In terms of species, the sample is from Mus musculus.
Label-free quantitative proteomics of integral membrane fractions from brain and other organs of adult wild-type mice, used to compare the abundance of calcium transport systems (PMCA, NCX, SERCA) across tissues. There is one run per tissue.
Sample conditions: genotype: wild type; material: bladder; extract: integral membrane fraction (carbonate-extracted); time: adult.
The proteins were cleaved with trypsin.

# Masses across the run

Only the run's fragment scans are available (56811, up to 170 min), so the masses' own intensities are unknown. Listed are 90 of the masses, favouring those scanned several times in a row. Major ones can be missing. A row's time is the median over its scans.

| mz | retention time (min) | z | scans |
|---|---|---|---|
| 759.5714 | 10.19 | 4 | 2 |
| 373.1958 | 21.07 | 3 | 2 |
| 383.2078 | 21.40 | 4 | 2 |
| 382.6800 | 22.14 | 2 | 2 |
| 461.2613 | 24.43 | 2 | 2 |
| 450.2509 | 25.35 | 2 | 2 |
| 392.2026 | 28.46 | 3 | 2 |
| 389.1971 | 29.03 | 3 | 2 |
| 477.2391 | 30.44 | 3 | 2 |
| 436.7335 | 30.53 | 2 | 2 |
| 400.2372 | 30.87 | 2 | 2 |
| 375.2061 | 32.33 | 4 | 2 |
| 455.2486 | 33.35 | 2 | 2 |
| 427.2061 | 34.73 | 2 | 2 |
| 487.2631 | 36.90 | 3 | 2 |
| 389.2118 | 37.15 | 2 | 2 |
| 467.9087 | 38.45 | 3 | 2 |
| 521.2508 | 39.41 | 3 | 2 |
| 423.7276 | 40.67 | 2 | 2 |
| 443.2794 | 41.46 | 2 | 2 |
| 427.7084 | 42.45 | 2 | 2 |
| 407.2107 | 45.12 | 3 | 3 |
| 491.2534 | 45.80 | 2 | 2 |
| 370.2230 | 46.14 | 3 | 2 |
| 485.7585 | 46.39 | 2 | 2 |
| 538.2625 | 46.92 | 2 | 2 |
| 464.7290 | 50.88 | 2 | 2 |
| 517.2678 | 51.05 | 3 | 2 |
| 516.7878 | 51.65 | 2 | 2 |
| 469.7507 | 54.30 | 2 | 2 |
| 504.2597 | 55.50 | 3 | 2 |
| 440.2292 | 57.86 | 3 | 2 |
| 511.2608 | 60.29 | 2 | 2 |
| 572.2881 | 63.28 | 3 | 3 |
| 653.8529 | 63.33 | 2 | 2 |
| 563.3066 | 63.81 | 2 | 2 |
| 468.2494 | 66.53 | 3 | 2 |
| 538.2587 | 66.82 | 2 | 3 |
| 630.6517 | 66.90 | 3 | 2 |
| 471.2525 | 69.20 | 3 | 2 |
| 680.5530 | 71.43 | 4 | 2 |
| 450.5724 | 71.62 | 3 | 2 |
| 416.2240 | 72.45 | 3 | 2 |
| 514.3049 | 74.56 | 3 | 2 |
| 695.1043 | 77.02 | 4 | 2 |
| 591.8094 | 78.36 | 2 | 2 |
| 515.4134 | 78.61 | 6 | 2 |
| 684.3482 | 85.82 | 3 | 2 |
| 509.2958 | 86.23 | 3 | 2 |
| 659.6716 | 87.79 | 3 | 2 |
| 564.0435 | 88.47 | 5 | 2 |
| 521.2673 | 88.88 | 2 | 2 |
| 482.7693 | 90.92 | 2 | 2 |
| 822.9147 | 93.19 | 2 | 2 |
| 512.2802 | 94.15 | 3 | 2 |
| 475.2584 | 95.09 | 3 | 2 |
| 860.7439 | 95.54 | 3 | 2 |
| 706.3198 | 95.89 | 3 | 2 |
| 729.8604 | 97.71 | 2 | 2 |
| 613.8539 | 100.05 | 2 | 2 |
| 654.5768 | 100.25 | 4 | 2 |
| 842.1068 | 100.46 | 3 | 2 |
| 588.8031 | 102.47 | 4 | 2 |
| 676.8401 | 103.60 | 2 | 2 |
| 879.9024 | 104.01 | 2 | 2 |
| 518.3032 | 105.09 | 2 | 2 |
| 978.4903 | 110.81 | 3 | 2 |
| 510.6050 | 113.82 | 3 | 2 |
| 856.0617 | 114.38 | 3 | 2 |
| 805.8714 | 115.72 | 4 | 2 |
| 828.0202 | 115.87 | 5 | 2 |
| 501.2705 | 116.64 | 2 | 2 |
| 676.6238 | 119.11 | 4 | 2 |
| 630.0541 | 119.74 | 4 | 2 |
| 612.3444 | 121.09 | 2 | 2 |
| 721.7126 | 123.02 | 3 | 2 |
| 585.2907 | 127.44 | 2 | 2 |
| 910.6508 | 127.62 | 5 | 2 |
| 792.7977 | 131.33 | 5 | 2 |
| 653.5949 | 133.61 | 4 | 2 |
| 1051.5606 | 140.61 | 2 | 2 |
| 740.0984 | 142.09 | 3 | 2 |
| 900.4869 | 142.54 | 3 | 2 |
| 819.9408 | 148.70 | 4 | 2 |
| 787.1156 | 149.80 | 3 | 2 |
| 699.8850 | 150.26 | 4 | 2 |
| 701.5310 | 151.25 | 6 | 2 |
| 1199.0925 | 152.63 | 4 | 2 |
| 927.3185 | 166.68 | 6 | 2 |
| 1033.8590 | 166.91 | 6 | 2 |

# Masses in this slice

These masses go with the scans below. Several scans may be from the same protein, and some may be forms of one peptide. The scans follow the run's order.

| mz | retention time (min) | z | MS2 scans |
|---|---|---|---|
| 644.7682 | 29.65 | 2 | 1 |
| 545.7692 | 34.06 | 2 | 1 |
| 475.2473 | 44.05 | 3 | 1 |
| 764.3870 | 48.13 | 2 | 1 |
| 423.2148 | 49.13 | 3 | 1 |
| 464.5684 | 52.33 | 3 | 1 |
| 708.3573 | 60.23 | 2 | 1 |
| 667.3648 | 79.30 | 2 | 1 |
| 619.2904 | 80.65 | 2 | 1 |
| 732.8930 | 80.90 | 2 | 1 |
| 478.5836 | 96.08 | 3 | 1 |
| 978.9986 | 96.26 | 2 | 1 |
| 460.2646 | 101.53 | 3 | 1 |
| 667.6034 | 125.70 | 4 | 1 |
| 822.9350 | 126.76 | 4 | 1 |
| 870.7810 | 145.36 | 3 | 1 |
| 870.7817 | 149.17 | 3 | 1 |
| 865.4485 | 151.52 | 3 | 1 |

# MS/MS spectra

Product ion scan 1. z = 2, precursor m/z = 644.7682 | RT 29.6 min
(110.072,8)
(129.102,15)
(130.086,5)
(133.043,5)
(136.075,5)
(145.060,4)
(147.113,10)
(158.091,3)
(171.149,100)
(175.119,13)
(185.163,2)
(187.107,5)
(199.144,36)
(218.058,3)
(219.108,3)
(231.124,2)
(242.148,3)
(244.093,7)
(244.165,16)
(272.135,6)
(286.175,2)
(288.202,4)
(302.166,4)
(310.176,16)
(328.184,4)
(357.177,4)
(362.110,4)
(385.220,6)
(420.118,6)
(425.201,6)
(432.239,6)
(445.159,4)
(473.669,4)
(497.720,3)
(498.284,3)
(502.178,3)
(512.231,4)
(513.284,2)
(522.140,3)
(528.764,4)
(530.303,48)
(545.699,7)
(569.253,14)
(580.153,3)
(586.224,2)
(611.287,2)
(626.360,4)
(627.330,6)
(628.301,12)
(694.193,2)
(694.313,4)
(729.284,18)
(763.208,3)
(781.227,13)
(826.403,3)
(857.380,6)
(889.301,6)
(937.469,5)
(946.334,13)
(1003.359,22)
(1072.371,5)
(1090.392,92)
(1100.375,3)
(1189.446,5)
Fragment matches: y1-H2O = 129.102, y1-NH3 = 130.086, Imm-C(cam) = 133.043, Imm-Y = 136.075, internal-SG = 145.060, y1 = 147.113, a2 = 171.149, internal-VS = 187.107, b2 = 199.144, internal-GC[+57.0215] = 218.058, b3 = 286.175, y2 = 310.176, internal-SGGC[+57.0215] = 362.110, internal-C[+57.0215]GSD = 420.118, y3 = 425.201, y7^2 = 445.159, y8^2 = 473.669, y9^2 = 502.178, y4 = 512.231, y10^2 = 545.699, y5 = 569.253, y11-H2O^2 = 586.224, y6 = 729.284, y7 = 889.301, y8 = 946.334, y9 = 1003.359, y10-H2O = 1072.371, y10 = 1090.392, y11 = 1189.446
Assignment: VVSGGC[+57.0215]C[+57.0215]GSDYK (confidence 99%)
Protein: Flotillin-2 (Flot2, Q60634)

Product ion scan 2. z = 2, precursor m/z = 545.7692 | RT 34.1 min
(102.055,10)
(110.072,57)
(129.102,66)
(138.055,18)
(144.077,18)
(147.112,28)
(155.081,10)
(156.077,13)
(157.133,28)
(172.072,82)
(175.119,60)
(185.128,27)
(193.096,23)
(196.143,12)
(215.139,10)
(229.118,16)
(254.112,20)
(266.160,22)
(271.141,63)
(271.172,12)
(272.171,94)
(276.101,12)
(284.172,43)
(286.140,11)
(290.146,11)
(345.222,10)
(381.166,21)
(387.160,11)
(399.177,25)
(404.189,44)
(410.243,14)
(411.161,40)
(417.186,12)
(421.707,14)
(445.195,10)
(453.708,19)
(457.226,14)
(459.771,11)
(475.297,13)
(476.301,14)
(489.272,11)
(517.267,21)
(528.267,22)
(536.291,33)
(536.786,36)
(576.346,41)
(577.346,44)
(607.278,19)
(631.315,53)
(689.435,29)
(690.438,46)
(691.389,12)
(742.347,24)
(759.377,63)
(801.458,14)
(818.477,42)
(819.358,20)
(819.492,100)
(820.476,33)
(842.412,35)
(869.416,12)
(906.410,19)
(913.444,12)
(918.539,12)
Fragment matches: a2 = 157.133, y1 = 175.119, b2 = 185.128, y2 = 290.146, y3-NH3 = 387.160, y3 = 404.189, y7-CH4SO^2 = 421.707, y7-NH3^2 = 445.195, y7^2 = 453.708, y4 = 517.267, y5 = 631.315, y6-NH3 = 742.347, y6 = 759.377, y7-CH4SO = 842.412, y7 = 906.410, y8-CH4SO = 913.444
Assignment: LAM[+15.9949]QNLNDR (confidence 99%)
Protein: Keratin, type I cytoskeletal 20 (Krt20, Q9D312) (or a close relative)
Further peaks fit a co-eluting peptide: NGVELTATRK, 2+, precursor 544.81. Ions: y1 = 147.112, b2 = 172.072, b3 = 271.141, y4 = 475.297, y5 = 576.346, y7 = 818.477

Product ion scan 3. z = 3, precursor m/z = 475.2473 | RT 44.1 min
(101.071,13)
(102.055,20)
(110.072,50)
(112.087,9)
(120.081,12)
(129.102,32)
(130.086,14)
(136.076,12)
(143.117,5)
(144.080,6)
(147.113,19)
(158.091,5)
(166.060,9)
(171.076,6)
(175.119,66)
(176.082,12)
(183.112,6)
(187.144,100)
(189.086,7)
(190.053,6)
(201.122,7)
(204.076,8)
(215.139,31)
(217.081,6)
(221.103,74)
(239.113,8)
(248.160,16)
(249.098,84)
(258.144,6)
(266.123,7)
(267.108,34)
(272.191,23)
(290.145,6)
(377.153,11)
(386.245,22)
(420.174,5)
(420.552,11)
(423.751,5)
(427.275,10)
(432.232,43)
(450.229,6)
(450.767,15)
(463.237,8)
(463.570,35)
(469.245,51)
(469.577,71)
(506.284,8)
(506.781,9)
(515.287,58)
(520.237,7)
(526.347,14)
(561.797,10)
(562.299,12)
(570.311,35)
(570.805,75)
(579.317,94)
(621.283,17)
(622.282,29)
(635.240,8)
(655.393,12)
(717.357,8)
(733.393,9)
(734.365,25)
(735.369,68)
Fragment matches: Imm-Q = 101.071, a1 = 102.055, Imm-H = 110.072, Imm-R-NH3 = 112.087, y1-NH3 = 158.091, y1 = 175.119, a2 = 239.113, b2-H2O = 249.098, internal-HQ = 266.123, b2 = 267.108, y4^2 = 272.191, b3-H2O = 377.153, y6^2 = 386.245, y3-NH3 = 427.275, y10^3 = 432.232, y7^2 = 450.767, precursor-H2O^3 = 469.245, precursor-NH3^3 = 469.577, y8-H2O^2 = 506.284, y8-H2O^2 13C = 506.781, y8^2 = 515.287, y4-NH3 = 526.347, y9-H2O^2 = 570.311, y9-NH3^2 = 570.805, y9^2 = 579.317, b5-H2O = 635.240, y5-NH3 = 655.393
Assignment: EHQEEVEVLRR (confidence 99%)
Protein: Keratin, type I cytoskeletal 20 (Krt20, Q9D312) (or a close relative)

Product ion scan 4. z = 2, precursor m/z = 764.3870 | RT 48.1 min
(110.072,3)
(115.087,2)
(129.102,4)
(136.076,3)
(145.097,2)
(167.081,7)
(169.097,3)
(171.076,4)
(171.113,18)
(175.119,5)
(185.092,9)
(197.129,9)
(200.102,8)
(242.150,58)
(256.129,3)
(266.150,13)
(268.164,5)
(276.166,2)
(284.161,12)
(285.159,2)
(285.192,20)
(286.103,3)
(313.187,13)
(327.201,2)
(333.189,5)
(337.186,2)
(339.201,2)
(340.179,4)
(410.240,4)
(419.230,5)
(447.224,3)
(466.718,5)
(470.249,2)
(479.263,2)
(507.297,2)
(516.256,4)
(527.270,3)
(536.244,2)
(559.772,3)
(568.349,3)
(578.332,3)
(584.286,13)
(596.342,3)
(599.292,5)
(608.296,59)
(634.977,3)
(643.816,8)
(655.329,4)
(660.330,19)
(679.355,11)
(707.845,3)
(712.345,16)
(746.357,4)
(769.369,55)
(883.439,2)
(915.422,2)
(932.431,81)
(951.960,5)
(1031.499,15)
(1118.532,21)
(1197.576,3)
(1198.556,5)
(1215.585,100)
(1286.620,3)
Fragment matches: Imm-H = 110.072, Imm-Y = 136.076, internal-PS-H2O = 167.081, internal-AP = 169.097, b2 = 171.113, y1 = 175.119, internal-PS = 185.092, internal-GAA = 200.102, b3 = 242.150, internal-APS = 256.129, internal-PSV-H2O = 266.150, y2 = 276.166, internal-PSV = 284.161, a4 = 285.192, b4 = 313.187, y3 = 333.189, b5 = 410.240, internal-PSVY = 447.224, y10^2 = 466.718, y4 = 470.249, b6-H2O = 479.263, y11^2 = 516.256, y5 = 527.270, y12^2 = 559.772, a7 = 568.349, b7-H2O = 578.332, y6 = 584.286, b7 = 596.342, y13-H2O^2 = 599.292, y13^2 = 608.296, y14^2 = 643.816, y7 = 655.329, y16^2 = 707.845, y8 = 712.345, y9 = 769.369, y10 = 932.431, y11 = 1031.499, y12 = 1118.532, y13-H2O = 1197.576, y13-NH3 = 1198.556, y13 = 1215.585, y14 = 1286.620
Assignment: LGAAPSVYGGAGGHGTR (confidence 99%)
Protein: Keratin, type I cytoskeletal 20 (Krt20, Q9D312) (or a close relative)

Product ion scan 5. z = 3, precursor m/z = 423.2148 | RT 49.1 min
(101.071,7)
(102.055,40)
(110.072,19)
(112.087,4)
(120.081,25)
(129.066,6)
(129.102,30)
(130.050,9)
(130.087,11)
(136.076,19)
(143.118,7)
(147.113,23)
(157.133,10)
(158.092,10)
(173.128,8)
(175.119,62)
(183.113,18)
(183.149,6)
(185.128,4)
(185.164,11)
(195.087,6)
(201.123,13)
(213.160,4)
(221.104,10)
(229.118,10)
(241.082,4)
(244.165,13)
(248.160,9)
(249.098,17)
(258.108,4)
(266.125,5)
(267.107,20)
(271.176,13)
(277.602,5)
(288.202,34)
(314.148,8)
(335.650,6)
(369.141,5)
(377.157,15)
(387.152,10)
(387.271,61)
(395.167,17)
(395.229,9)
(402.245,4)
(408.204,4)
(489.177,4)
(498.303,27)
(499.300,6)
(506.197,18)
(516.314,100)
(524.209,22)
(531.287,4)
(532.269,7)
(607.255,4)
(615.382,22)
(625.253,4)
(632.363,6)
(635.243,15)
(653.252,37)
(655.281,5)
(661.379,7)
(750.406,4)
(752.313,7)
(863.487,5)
Fragment matches: Imm-Q = 101.071, a1 = 102.055, Imm-H = 110.072, Imm-R-NH3 = 112.087, y1-NH3 = 158.092, y1 = 175.119, internal-VL-CO = 185.164, internal-EV-CO = 201.123, internal-VL = 213.160, internal-EV = 229.118, b2-H2O = 249.098, internal-QE = 258.108, internal-HQ = 266.125, b2 = 267.107, y2-NH3 = 271.176, y2 = 288.202, internal-QEE-H2O = 369.141, b3-H2O = 377.157, internal-QEE = 387.152, y3 = 387.271, b3 = 395.167, y4-H2O = 498.303, b4-H2O = 506.197, y4 = 516.314, b4 = 524.209, y5 = 615.382, a5 = 625.253, b5-H2O = 635.243, b5 = 653.252, b6 = 752.313
Assignment: EHQEEVEVLR (confidence 99%)
Protein: Keratin, type I cytoskeletal 20 (Krt20, Q9D312) (or a close relative)

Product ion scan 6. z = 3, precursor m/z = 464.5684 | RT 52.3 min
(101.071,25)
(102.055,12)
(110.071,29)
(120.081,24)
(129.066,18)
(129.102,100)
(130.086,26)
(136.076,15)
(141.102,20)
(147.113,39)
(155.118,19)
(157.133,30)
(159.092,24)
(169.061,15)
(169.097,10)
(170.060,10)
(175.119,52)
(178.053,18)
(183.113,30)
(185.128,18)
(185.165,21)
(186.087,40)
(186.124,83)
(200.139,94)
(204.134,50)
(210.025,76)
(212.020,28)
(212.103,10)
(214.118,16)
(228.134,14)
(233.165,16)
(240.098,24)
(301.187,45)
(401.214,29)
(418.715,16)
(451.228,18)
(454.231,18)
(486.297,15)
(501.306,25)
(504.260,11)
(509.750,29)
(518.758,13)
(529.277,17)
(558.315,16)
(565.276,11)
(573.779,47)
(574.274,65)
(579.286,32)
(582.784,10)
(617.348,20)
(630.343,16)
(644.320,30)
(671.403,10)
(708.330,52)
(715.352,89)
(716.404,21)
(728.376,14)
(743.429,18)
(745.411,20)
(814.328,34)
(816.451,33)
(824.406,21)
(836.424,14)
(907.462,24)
Fragment matches: Imm-Q = 101.071, Imm-E = 102.055, Imm-F = 120.081, y1 = 175.119, a2 = 200.139, b2 = 228.134, y6^2 = 418.715, y3 = 451.228, y7^2 = 454.231, y8-H2O^2 = 509.750, y8^2 = 518.758, y9-H2O^2 = 573.779, y9-NH3^2 = 574.274, y4 = 579.286, y9^2 = 582.784, y5 = 708.330, y6 = 836.424, y7 = 907.462
Assignment: NLQEAKEQFER (confidence 99%)
Protein: Keratin, type I cytoskeletal 20 (Krt20, Q9D312) (or a close relative)

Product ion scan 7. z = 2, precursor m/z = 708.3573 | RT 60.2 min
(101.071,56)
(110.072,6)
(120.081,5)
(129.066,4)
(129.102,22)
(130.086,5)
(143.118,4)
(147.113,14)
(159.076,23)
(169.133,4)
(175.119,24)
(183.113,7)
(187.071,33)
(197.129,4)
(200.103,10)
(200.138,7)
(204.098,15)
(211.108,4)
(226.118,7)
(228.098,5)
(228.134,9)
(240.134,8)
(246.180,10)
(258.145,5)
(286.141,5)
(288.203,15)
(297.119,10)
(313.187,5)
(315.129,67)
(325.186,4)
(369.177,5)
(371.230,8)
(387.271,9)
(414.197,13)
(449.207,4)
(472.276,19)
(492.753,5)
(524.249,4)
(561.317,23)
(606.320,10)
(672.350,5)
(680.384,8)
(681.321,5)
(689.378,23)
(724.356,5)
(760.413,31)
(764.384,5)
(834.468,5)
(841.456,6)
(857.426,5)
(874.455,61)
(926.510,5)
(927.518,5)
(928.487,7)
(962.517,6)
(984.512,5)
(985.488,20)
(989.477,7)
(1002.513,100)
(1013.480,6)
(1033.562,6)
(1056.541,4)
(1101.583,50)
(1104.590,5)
Fragment matches: Imm-Q = 101.071, a2 = 159.076, y1 = 175.119, b2 = 187.071, internal-AQ = 200.103, internal-QV-CO = 200.138, internal-QV = 228.134, y2 = 288.203, b3-H2O = 297.119, b3 = 315.129, y3 = 387.271, b4 = 414.197, b5-H2O = 524.249, y4 = 561.317, y5-NH3 = 672.350, y5 = 689.378, y6 = 760.413, y7-NH3 = 857.426, y7 = 874.455, y8-NH3 = 985.488, y8 = 1002.513, y9 = 1101.583
Assignment: DAQVQNAQC[+71.0371]VLR (confidence 90%)
Protein: Keratin, type I cytoskeletal 20 (Krt20, Q9D312) (or a close relative)

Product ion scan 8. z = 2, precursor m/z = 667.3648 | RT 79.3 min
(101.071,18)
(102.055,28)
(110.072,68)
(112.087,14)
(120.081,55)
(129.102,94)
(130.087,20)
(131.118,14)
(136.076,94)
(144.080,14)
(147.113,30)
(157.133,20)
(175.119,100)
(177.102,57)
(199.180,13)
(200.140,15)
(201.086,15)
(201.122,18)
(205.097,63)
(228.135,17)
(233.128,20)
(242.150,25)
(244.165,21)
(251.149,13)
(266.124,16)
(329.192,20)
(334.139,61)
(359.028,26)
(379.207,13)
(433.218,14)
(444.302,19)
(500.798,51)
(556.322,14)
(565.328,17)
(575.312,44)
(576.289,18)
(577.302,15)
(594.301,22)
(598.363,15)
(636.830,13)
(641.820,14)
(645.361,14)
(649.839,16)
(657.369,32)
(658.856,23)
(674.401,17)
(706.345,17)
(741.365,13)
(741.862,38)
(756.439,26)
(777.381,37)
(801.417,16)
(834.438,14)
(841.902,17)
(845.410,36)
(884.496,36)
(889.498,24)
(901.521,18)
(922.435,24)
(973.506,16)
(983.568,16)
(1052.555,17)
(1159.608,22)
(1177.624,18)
Fragment matches: Imm-Q = 101.071, Imm-E = 102.055, Imm-R-NH3 = 112.087, Imm-F = 120.081, y1 = 175.119, a2 = 177.102, b2 = 205.097, b3 = 334.139, y3 = 444.302, y8^2 = 500.798, y4-NH3 = 556.322, y5-NH3 = 657.369, precursor-NH3^2 = 658.856, y6-NH3 = 756.439, y7-NH3 = 884.496, y7 = 901.521, y8-NH3 = 983.568, b10 = 1159.608
Assignment: GFEVQVTELRR (confidence 99%)
Protein: Keratin, type I cytoskeletal 20 (Krt20, Q9D312) (or a close relative)

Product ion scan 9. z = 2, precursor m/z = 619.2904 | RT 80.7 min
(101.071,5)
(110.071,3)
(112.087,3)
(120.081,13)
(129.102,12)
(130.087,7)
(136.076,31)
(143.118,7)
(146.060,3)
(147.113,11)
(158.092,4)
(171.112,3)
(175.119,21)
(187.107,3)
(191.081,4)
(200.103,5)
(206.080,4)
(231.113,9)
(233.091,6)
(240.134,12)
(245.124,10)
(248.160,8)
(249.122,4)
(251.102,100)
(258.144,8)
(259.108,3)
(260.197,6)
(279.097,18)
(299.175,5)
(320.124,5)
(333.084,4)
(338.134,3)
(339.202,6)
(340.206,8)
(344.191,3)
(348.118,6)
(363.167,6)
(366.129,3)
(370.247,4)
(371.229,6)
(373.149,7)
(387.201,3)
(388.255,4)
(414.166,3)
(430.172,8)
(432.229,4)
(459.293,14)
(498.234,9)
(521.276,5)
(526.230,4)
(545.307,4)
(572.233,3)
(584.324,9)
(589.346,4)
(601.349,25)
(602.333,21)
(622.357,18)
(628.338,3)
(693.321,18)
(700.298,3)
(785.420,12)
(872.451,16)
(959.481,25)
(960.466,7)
Fragment matches: Imm-Q = 101.071, y1-H2O = 129.102, y1-NH3 = 130.087, Imm-Y = 136.076, y1 = 147.113, internal-AQ = 200.103, a2 = 251.102, y2 = 260.197, b2 = 279.097, a3 = 338.134, b3-H2O = 348.118, internal-YAQ = 363.167, b3 = 366.129, y3-H2O = 370.247, y3-NH3 = 371.229, y3 = 388.255, internal-SYY = 414.166, y4 = 459.293, internal-YYAQ = 526.230, y5 = 622.357, y6 = 785.420, y7 = 872.451, y8 = 959.481
Assignment: DYSSYYAQIK (confidence 99%)
Protein: Keratin, type I cytoskeletal 20 (Krt20, Q9D312) (or a close relative)

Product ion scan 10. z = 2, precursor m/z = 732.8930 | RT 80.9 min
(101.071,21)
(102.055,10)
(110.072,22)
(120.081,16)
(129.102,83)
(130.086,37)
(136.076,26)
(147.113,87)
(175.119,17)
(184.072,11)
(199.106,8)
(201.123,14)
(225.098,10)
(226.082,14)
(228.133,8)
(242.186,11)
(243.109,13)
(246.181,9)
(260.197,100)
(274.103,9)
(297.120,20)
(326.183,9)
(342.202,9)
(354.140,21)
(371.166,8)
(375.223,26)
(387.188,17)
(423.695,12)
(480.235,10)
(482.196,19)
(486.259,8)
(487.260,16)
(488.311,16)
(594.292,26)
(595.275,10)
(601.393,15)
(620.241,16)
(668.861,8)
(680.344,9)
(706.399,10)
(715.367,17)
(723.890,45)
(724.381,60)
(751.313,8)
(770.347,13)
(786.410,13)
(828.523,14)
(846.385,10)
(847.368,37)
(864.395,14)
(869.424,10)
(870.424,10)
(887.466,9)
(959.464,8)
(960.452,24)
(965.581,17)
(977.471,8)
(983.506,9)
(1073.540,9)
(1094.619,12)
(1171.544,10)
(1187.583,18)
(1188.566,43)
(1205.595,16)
Fragment matches: a1 = 101.071, Imm-E = 102.055, Imm-H = 110.072, y1-H2O = 129.102, y1-NH3 = 130.086, y1 = 147.113, b2-H2O = 225.098, b2-NH3 = 226.082, internal-NI = 228.133, y2-H2O = 242.186, b2 = 243.109, y2 = 260.197, internal-LLD = 342.202, b3-NH3 = 354.140, b3 = 371.166, y3 = 375.223, b7-H2O^2 = 423.695, b8-H2O^2 = 480.235, b4-H2O = 482.196, y4 = 488.311, b10-H2O^2 = 594.292, y5 = 601.393, b5-NH3 = 620.241, y11^2 = 668.861, precursor-H2O^2 = 723.890, precursor-NH3^2 = 724.381, b6 = 751.313, y7 = 828.523, b7-H2O = 846.385, b7-NH3 = 847.368, b7 = 864.395, b8-H2O = 959.464, b8-NH3 = 960.452, y8 = 965.581, b8 = 977.471, b9-NH3 = 1073.540, y9 = 1094.619, b10-H2O = 1187.583, b10-NH3 = 1188.566, b10 = 1205.595
Assignment: QNQEHNILLDIK (confidence 99%)
Protein: Keratin, type I cytoskeletal 20 (Krt20, Q9D312) (or a close relative)

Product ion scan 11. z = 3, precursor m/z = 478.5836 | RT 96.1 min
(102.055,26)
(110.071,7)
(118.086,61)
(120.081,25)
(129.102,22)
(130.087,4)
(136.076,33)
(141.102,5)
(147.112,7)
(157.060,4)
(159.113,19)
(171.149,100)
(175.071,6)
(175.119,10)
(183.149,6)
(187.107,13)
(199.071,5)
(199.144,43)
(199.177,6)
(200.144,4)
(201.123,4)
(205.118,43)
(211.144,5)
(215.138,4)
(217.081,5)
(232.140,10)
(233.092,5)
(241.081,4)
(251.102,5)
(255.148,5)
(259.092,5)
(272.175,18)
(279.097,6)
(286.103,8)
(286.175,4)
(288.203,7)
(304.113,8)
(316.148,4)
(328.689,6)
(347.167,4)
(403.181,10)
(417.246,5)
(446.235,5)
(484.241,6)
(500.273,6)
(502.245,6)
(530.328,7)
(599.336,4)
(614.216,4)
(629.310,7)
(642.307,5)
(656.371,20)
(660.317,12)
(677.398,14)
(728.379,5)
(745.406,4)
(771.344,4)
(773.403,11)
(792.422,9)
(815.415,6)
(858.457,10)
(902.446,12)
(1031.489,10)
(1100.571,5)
Fragment matches: Imm-E = 102.055, y1 = 118.086, a2 = 171.149, y2-H2O = 187.107, b2 = 199.144, y2 = 205.118, internal-SSE-H2O = 286.103, b3 = 286.175, internal-SSE = 304.113, y3-H2O = 316.148, internal-VSSE = 403.181, b5-H2O = 484.241, internal-KEIE = 500.273, b5 = 502.245, y7-H2O = 815.415, b8 = 858.457, b10 = 1100.571
Assignment: VVSSEVKEIEESV (confidence 99%)
Protein: Keratin, type I cytoskeletal 20 (Krt20, Q9D312) (or a close relative)

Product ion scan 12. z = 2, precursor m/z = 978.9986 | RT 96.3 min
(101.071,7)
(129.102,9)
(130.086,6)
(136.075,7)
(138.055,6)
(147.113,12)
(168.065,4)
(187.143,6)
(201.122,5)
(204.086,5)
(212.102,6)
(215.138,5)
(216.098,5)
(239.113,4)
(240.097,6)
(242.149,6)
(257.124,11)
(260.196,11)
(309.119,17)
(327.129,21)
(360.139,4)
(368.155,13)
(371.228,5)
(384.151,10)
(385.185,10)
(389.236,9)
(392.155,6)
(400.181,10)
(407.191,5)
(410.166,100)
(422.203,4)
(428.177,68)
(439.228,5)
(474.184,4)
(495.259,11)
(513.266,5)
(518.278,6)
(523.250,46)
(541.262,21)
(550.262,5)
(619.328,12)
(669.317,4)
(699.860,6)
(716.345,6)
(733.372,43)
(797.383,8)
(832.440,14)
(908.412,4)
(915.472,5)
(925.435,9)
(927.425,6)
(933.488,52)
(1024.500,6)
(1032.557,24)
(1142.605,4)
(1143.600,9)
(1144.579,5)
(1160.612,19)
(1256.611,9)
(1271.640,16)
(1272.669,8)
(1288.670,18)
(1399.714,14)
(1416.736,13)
Fragment matches: Imm-Q = 101.071, y1-H2O = 129.102, y1-NH3 = 130.086, y1 = 147.113, internal-TL-CO = 187.143, internal-VT = 201.122, internal-TL = 215.138, internal-SQ = 216.098, internal-LQ = 242.149, internal-QQ = 257.124, y2 = 260.196, b3-H2O = 309.119, b3 = 327.129, internal-TEE = 360.139, y3-H2O = 371.228, internal-QQQ = 385.185, y3 = 389.236, a4 = 400.181, b4-H2O = 410.166, b4 = 428.177, internal-NTEE = 474.184, a5 = 513.266, y4 = 518.278, b5-H2O = 523.250, b5 = 541.262, y5 = 619.328, b6 = 669.317, y12-H2O^2 = 699.860, y6-NH3 = 716.345, y6 = 733.372, b7 = 797.383, y7 = 832.440, b8-NH3 = 908.412, y8-H2O = 915.472, b8 = 925.435, y8 = 933.488, b9 = 1024.500, y9 = 1032.557, y10-H2O = 1142.605, y10 = 1160.612, y11-NH3 = 1271.640, y11 = 1288.670, y12-NH3 = 1399.714, y12 = 1416.736
Assignment: [-17.0265]-QSQTLQQQVTVNTEELK (confidence 99%)
Protein: Keratin, type I cytoskeletal 20 (Krt20, Q9D312) (or a close relative)

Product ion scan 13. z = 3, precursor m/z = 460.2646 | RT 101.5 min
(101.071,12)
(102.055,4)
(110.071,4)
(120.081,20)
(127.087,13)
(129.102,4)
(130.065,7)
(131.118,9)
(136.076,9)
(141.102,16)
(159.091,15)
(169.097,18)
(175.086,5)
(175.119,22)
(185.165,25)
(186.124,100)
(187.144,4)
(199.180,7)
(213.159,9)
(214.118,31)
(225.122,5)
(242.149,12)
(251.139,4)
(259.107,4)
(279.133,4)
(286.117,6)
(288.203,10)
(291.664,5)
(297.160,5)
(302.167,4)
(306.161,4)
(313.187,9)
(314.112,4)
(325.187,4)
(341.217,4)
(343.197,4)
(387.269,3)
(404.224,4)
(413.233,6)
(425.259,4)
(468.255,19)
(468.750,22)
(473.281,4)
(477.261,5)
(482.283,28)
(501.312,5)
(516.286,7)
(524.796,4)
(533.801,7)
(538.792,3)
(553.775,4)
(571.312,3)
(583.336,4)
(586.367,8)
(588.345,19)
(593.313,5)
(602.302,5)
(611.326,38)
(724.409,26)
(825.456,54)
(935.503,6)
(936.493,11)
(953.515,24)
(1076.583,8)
Fragment matches: Imm-Q = 101.071, Imm-E = 102.055, Imm-H = 110.071, y1 = 175.119, internal-VL-CO = 185.165, a2 = 186.124, internal-VL = 213.159, b2 = 214.118, internal-LQ = 242.149, y2 = 288.203, y5-H2O^2 = 297.160, b3 = 313.187, internal-LQT-H2O = 325.187, internal-VLQ = 341.217, internal-LQT = 343.197, y7-H2O^2 = 404.224, y7^2 = 413.233, y3 = 425.259, y8-H2O^2 = 468.255, y8-NH3^2 = 468.750, y8^2 = 477.261, y4 = 482.283, y9-H2O^2 = 524.796, y9^2 = 533.801, y10^2 = 583.336, y5-H2O = 593.313, y5 = 611.326, y6 = 724.409, y7 = 825.456, y8-H2O = 935.503, y8-NH3 = 936.493, y8 = 953.515
Assignment: NVVLQTLEGHLR (confidence 99%)
Protein: Flotillin-2 (Flot2, Q60634)

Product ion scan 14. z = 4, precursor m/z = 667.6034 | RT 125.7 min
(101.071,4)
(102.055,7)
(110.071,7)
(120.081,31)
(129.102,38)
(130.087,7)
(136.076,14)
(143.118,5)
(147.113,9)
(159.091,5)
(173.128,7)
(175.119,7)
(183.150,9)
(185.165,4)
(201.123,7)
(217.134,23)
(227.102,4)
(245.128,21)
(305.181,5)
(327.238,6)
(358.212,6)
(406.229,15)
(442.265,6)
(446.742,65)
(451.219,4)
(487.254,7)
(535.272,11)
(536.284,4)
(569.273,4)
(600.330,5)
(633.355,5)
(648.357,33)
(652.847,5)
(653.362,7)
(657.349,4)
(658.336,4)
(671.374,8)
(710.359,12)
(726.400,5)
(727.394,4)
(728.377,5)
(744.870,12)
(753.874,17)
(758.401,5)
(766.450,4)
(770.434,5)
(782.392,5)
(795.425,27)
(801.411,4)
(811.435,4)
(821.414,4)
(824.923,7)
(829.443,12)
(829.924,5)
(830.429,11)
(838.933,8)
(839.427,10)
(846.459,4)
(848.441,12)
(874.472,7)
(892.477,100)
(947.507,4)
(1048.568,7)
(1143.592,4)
Fragment matches: Imm-E = 102.055, Imm-F = 120.081, y1-H2O = 129.102, y1-NH3 = 130.087, y1 = 147.113, y2-NH3 = 201.123, internal-PF-CO = 217.134, internal-PF = 245.128, y3 = 305.181, b3 = 327.238, internal-PFL = 358.212, y4 = 406.229, b4 = 442.265, y8^2 = 446.742, internal-PFLE = 487.254, y5 = 535.272, y6 = 648.357, b12^2 = 652.847, b13^2 = 710.359, b14-H2O^2 = 744.870, b14^2 = 753.874, b7 = 758.401, y7 = 795.425, b15-H2O^2 = 801.411, b8-H2O = 811.435, b8 = 829.443, b16-H2O^2 = 829.924, b16^2 = 838.933, y8-H2O = 874.472, y8 = 892.477, y10 = 1048.568
Assignment: KVVDNTTAKEFADSLGVPFLETSAK (confidence 99%)
Protein: Ras-related protein Rab-1B (Rab1b, Q9D1G1)

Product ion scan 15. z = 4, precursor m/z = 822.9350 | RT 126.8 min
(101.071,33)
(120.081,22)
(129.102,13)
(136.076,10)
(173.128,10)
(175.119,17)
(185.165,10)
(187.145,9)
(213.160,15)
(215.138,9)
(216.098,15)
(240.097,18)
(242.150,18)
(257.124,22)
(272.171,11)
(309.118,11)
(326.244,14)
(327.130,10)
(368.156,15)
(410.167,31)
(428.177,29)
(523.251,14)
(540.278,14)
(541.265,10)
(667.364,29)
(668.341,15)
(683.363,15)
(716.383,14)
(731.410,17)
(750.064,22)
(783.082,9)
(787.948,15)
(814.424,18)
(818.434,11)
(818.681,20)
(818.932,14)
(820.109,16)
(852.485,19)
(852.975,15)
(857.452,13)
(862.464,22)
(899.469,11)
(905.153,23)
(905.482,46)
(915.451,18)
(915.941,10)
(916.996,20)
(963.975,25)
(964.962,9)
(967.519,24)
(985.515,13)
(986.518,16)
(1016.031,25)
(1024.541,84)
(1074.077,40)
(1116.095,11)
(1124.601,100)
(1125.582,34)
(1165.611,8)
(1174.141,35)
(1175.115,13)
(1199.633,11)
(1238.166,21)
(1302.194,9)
Fragment matches: a1 = 101.071, Imm-F = 120.081, y1 = 175.119, internal-TL-CO = 187.145, internal-TL = 215.138, b2 = 216.098, internal-LQ = 242.150, internal-QQ = 257.124, b3-NH3 = 327.130, b4-NH3 = 428.177, b5-H2O = 540.278, b5-NH3 = 541.265, y11^2 = 667.364, b6-H2O = 668.341, y17^3 = 683.363, y18^3 = 716.383, y12^2 = 731.410, y19^3 = 750.064, y20^3 = 783.082, y13^2 = 787.948, precursor-H2O^4 = 818.434, precursor-NH3^4 = 818.681, precursor-NH3^4 13C = 818.932, y14^2 = 852.485, y15^2 = 916.996, y16^2 = 967.519, y17-NH3^2 = 1016.031, y17^2 = 1024.541, y18^2 = 1074.077, y19-NH3^2 = 1116.095, y19^2 = 1124.601, y20-NH3^2 = 1165.611, y20^2 = 1174.141, y21^2 = 1238.166, y22^2 = 1302.194
Assignment: QSQTLQQQVTVNTEELKGFEVQVTELRR (confidence 99%)
Protein: Keratin, type I cytoskeletal 20 (Krt20, Q9D312) (or a close relative)

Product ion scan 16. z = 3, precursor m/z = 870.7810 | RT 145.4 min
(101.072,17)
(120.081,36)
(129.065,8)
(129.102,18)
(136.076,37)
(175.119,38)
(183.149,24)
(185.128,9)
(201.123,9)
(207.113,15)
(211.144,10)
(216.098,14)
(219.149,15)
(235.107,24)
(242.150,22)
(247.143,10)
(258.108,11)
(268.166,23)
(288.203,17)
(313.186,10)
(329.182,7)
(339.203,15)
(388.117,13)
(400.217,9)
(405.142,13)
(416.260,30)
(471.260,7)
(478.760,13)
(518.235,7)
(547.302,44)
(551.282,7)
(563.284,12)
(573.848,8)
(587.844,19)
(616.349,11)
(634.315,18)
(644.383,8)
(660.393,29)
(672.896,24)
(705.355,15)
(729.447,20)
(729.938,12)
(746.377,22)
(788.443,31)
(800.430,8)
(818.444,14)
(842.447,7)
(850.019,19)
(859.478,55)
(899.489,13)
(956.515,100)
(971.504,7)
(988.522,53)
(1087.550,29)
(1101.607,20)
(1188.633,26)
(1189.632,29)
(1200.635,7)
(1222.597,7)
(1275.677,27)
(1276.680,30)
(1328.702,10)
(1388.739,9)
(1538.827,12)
Fragment matches: Imm-Q = 101.072, Imm-Y = 136.076, y1 = 175.119, internal-LA = 185.128, internal-LS = 201.123, a2 = 207.113, internal-SQ = 216.098, b2 = 235.107, internal-QL = 242.150, internal-QE = 258.108, y2 = 288.203, internal-QLA = 313.186, internal-SQL = 329.182, internal-ASQL = 400.217, internal-QEM[+15.9949] = 405.142, y3 = 416.260, y4 = 547.302, b5 = 563.284, b6 = 634.315, y5 = 660.393, b7 = 705.355, y6 = 788.443, b8-H2O = 800.430, b8 = 818.444, y7-NH3 = 842.447, y7 = 859.478, y8-NH3 = 971.504, y8 = 988.522, y9 = 1101.607, y10 = 1188.633, y10 13C = 1189.632, y11 = 1275.677, y11 13C = 1276.680, y12 = 1388.739
Assignment: YASQLAAIQEM[+15.9949]LSSLEAQLMQIR (confidence 99%)
Protein: Keratin, type I cytoskeletal 20 (Krt20, Q9D312) (or a close relative)

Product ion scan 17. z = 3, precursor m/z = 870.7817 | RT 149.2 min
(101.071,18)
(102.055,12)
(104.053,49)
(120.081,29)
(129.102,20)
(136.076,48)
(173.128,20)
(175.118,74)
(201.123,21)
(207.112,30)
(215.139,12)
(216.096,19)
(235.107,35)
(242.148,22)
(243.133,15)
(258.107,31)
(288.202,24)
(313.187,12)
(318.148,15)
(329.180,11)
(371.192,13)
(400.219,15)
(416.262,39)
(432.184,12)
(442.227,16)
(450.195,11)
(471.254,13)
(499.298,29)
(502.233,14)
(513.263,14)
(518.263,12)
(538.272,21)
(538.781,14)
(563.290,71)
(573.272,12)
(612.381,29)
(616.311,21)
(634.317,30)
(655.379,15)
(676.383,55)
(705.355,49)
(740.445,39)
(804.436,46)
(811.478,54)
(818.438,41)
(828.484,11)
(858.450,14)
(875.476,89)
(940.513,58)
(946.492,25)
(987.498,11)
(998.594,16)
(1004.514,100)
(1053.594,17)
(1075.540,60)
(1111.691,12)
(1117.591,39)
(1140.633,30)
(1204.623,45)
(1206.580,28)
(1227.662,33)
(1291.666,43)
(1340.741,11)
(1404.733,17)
Same precursor as scan 16, but 4 min later. A modification may sit on another residue here, which would move the fragments between the two sites. The peaks in common include scan 16's b2, b6, b7, b8, y1, y2 and y3.
Fragment matches: Imm-Q = 101.071, Imm-E = 102.055, Imm-M = 104.053, Imm-Y = 136.076, internal-LS-CO = 173.128, y1 = 175.118, internal-LS = 201.123, a2 = 207.112, internal-LE-CO = 215.139, internal-SQ = 216.096, b2 = 235.107, internal-QL = 242.148, internal-LE = 243.133, internal-QE = 258.107, y2 = 288.202, internal-QLA = 313.187, internal-SQL = 329.180, internal-IQE = 371.192, internal-ASQL = 400.219, y3 = 416.262, b4-H2O = 432.184, internal-AIQE = 442.227, b4 = 450.195, y4-CH4SO = 499.298, internal-IQEM = 502.233, y5-CH4SO = 612.381, b6-H2O = 616.311, b6 = 634.317, y5 = 676.383, b7 = 705.355, y6 = 804.436, y7-CH4SO = 811.478, b8 = 818.438, y7-NH3 = 858.450, y7 = 875.476, y8-CH4SO = 940.513, b9 = 946.492, y8-NH3 = 987.498, y8 = 1004.514, b10 = 1075.540, y9 = 1117.591, y10-CH4SO = 1140.633, y10 = 1204.623, b11 = 1206.580, y11-CH4SO = 1227.662, y11 = 1291.666, y12-CH4SO = 1340.741, y12 = 1404.733
Assignment: YASQLAAIQEMLSSLEAQLM[+15.9949]QIR (confidence 99%)
Protein: Keratin, type I cytoskeletal 20 (Krt20, Q9D312) (or a close relative)

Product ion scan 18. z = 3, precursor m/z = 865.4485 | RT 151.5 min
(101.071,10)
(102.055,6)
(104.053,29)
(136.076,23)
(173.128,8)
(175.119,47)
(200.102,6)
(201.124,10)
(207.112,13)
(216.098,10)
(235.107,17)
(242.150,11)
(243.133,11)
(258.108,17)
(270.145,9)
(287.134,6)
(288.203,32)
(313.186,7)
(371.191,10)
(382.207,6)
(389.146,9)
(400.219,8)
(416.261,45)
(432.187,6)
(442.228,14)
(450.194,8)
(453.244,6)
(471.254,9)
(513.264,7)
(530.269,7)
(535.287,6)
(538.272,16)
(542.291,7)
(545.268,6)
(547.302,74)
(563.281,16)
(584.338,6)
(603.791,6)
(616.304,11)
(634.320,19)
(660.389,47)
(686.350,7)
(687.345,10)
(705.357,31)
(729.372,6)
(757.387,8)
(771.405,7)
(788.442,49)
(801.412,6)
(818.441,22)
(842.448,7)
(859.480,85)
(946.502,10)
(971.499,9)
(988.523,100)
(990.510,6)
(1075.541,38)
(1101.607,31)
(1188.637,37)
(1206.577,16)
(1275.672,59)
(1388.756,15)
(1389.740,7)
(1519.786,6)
Compared with scan 16, this peptide measures about 16.00 Da lighter. Recurring here: scan 16's y5, y6, y7, y8, y9, y10, y11 and y12.
Fragment matches: Imm-Q = 101.071, Imm-E = 102.055, Imm-M = 104.053, Imm-Y = 136.076, internal-LS-CO = 173.128, y1 = 175.119, internal-AQ = 200.102, internal-LS = 201.124, a2 = 207.112, internal-SQ = 216.098, b2 = 235.107, internal-QL = 242.150, internal-LE = 243.133, internal-QE = 258.108, internal-ASQ = 287.134, y2 = 288.203, internal-QLA = 313.186, internal-IQE = 371.191, internal-QEM = 389.146, internal-ASQL = 400.219, y3 = 416.261, b4-H2O = 432.187, internal-AIQE = 442.228, b4 = 450.194, a5 = 535.287, b5-H2O = 545.268, y4 = 547.302, b5 = 563.281, b6-H2O = 616.304, b6 = 634.320, y5 = 660.389, b7-H2O = 687.345, b7 = 705.357, y6 = 788.442, b8-NH3 = 801.412, b8 = 818.441, y7-NH3 = 842.448, y7 = 859.480, b9 = 946.502, y8-NH3 = 971.499, y8 = 988.523, b10 = 1075.541, y9 = 1101.607, y10 = 1188.637, b11 = 1206.577, y11 = 1275.672, y12 = 1388.756, y13 = 1519.786
Assignment: YASQLAAIQEMLSSLEAQLMQIR (confidence 99%)
Protein: Keratin, type I cytoskeletal 20 (Krt20, Q9D312) (or a close relative)

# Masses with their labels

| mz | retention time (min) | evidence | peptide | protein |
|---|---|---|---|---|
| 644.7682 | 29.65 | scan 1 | VVSGGC[+57.0215]C[+57.0215]GSDYK | Flot2 |
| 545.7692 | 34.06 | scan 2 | LAM[+15.9949]QNLNDR | Krt20 (or a close relative) |
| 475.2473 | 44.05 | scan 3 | EHQEEVEVLRR | Krt20 (or a close relative) |
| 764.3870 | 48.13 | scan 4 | LGAAPSVYGGAGGHGTR | Krt20 (or a close relative) |
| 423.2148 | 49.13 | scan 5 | EHQEEVEVLR | Krt20 (or a close relative) |
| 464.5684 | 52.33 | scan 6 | NLQEAKEQFER | Krt20 (or a close relative) |
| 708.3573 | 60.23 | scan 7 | DAQVQNAQC[+71.0371]VLR | Krt20 (or a close relative) |
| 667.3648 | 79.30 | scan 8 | GFEVQVTELRR | Krt20 (or a close relative) |
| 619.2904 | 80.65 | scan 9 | DYSSYYAQIK | Krt20 (or a close relative) |
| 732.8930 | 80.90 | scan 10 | QNQEHNILLDIK | Krt20 (or a close relative) |
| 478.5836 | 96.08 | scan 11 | VVSSEVKEIEESV | Krt20 (or a close relative) |
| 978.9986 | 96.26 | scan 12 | [-17.0265]-QSQTLQQQVTVNTEELK | Krt20 (or a close relative) |
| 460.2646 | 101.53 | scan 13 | NVVLQTLEGHLR | Flot2 |
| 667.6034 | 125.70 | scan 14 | KVVDNTTAKEFADSLGVPFLETSAK | Rab1b |
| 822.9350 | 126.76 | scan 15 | QSQTLQQQVTVNTEELKGFEVQVTELRR | Krt20 (or a close relative) |
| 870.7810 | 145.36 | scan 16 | YASQLAAIQEM[+15.9949]LSSLEAQLMQIR | Krt20 (or a close relative) |
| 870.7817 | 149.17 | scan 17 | YASQLAAIQEMLSSLEAQLM[+15.9949]QIR | Krt20 (or a close relative) |
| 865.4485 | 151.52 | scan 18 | YASQLAAIQEMLSSLEAQLMQIR | Krt20 (or a close relative) |

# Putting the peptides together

- Scans 1 and 13: 2 peptides of Flotillin-2 (Flot2, Q60634). These scans cover residues 14-25 and 101-112 of its 428 residues.
- Scans 2, 3, 4, 5, 6, 7, 8, 9, 10, 11, 12, 15, 16, 17 and 18: 13 peptides of Keratin, type I cytoskeletal 20 (Krt20, Q9D312). These scans cover residues 36-52, 79-87, 123-132, 140-151, 214-224, 260-298, 328-350, 356-367 and 419-431 of its 431 residues.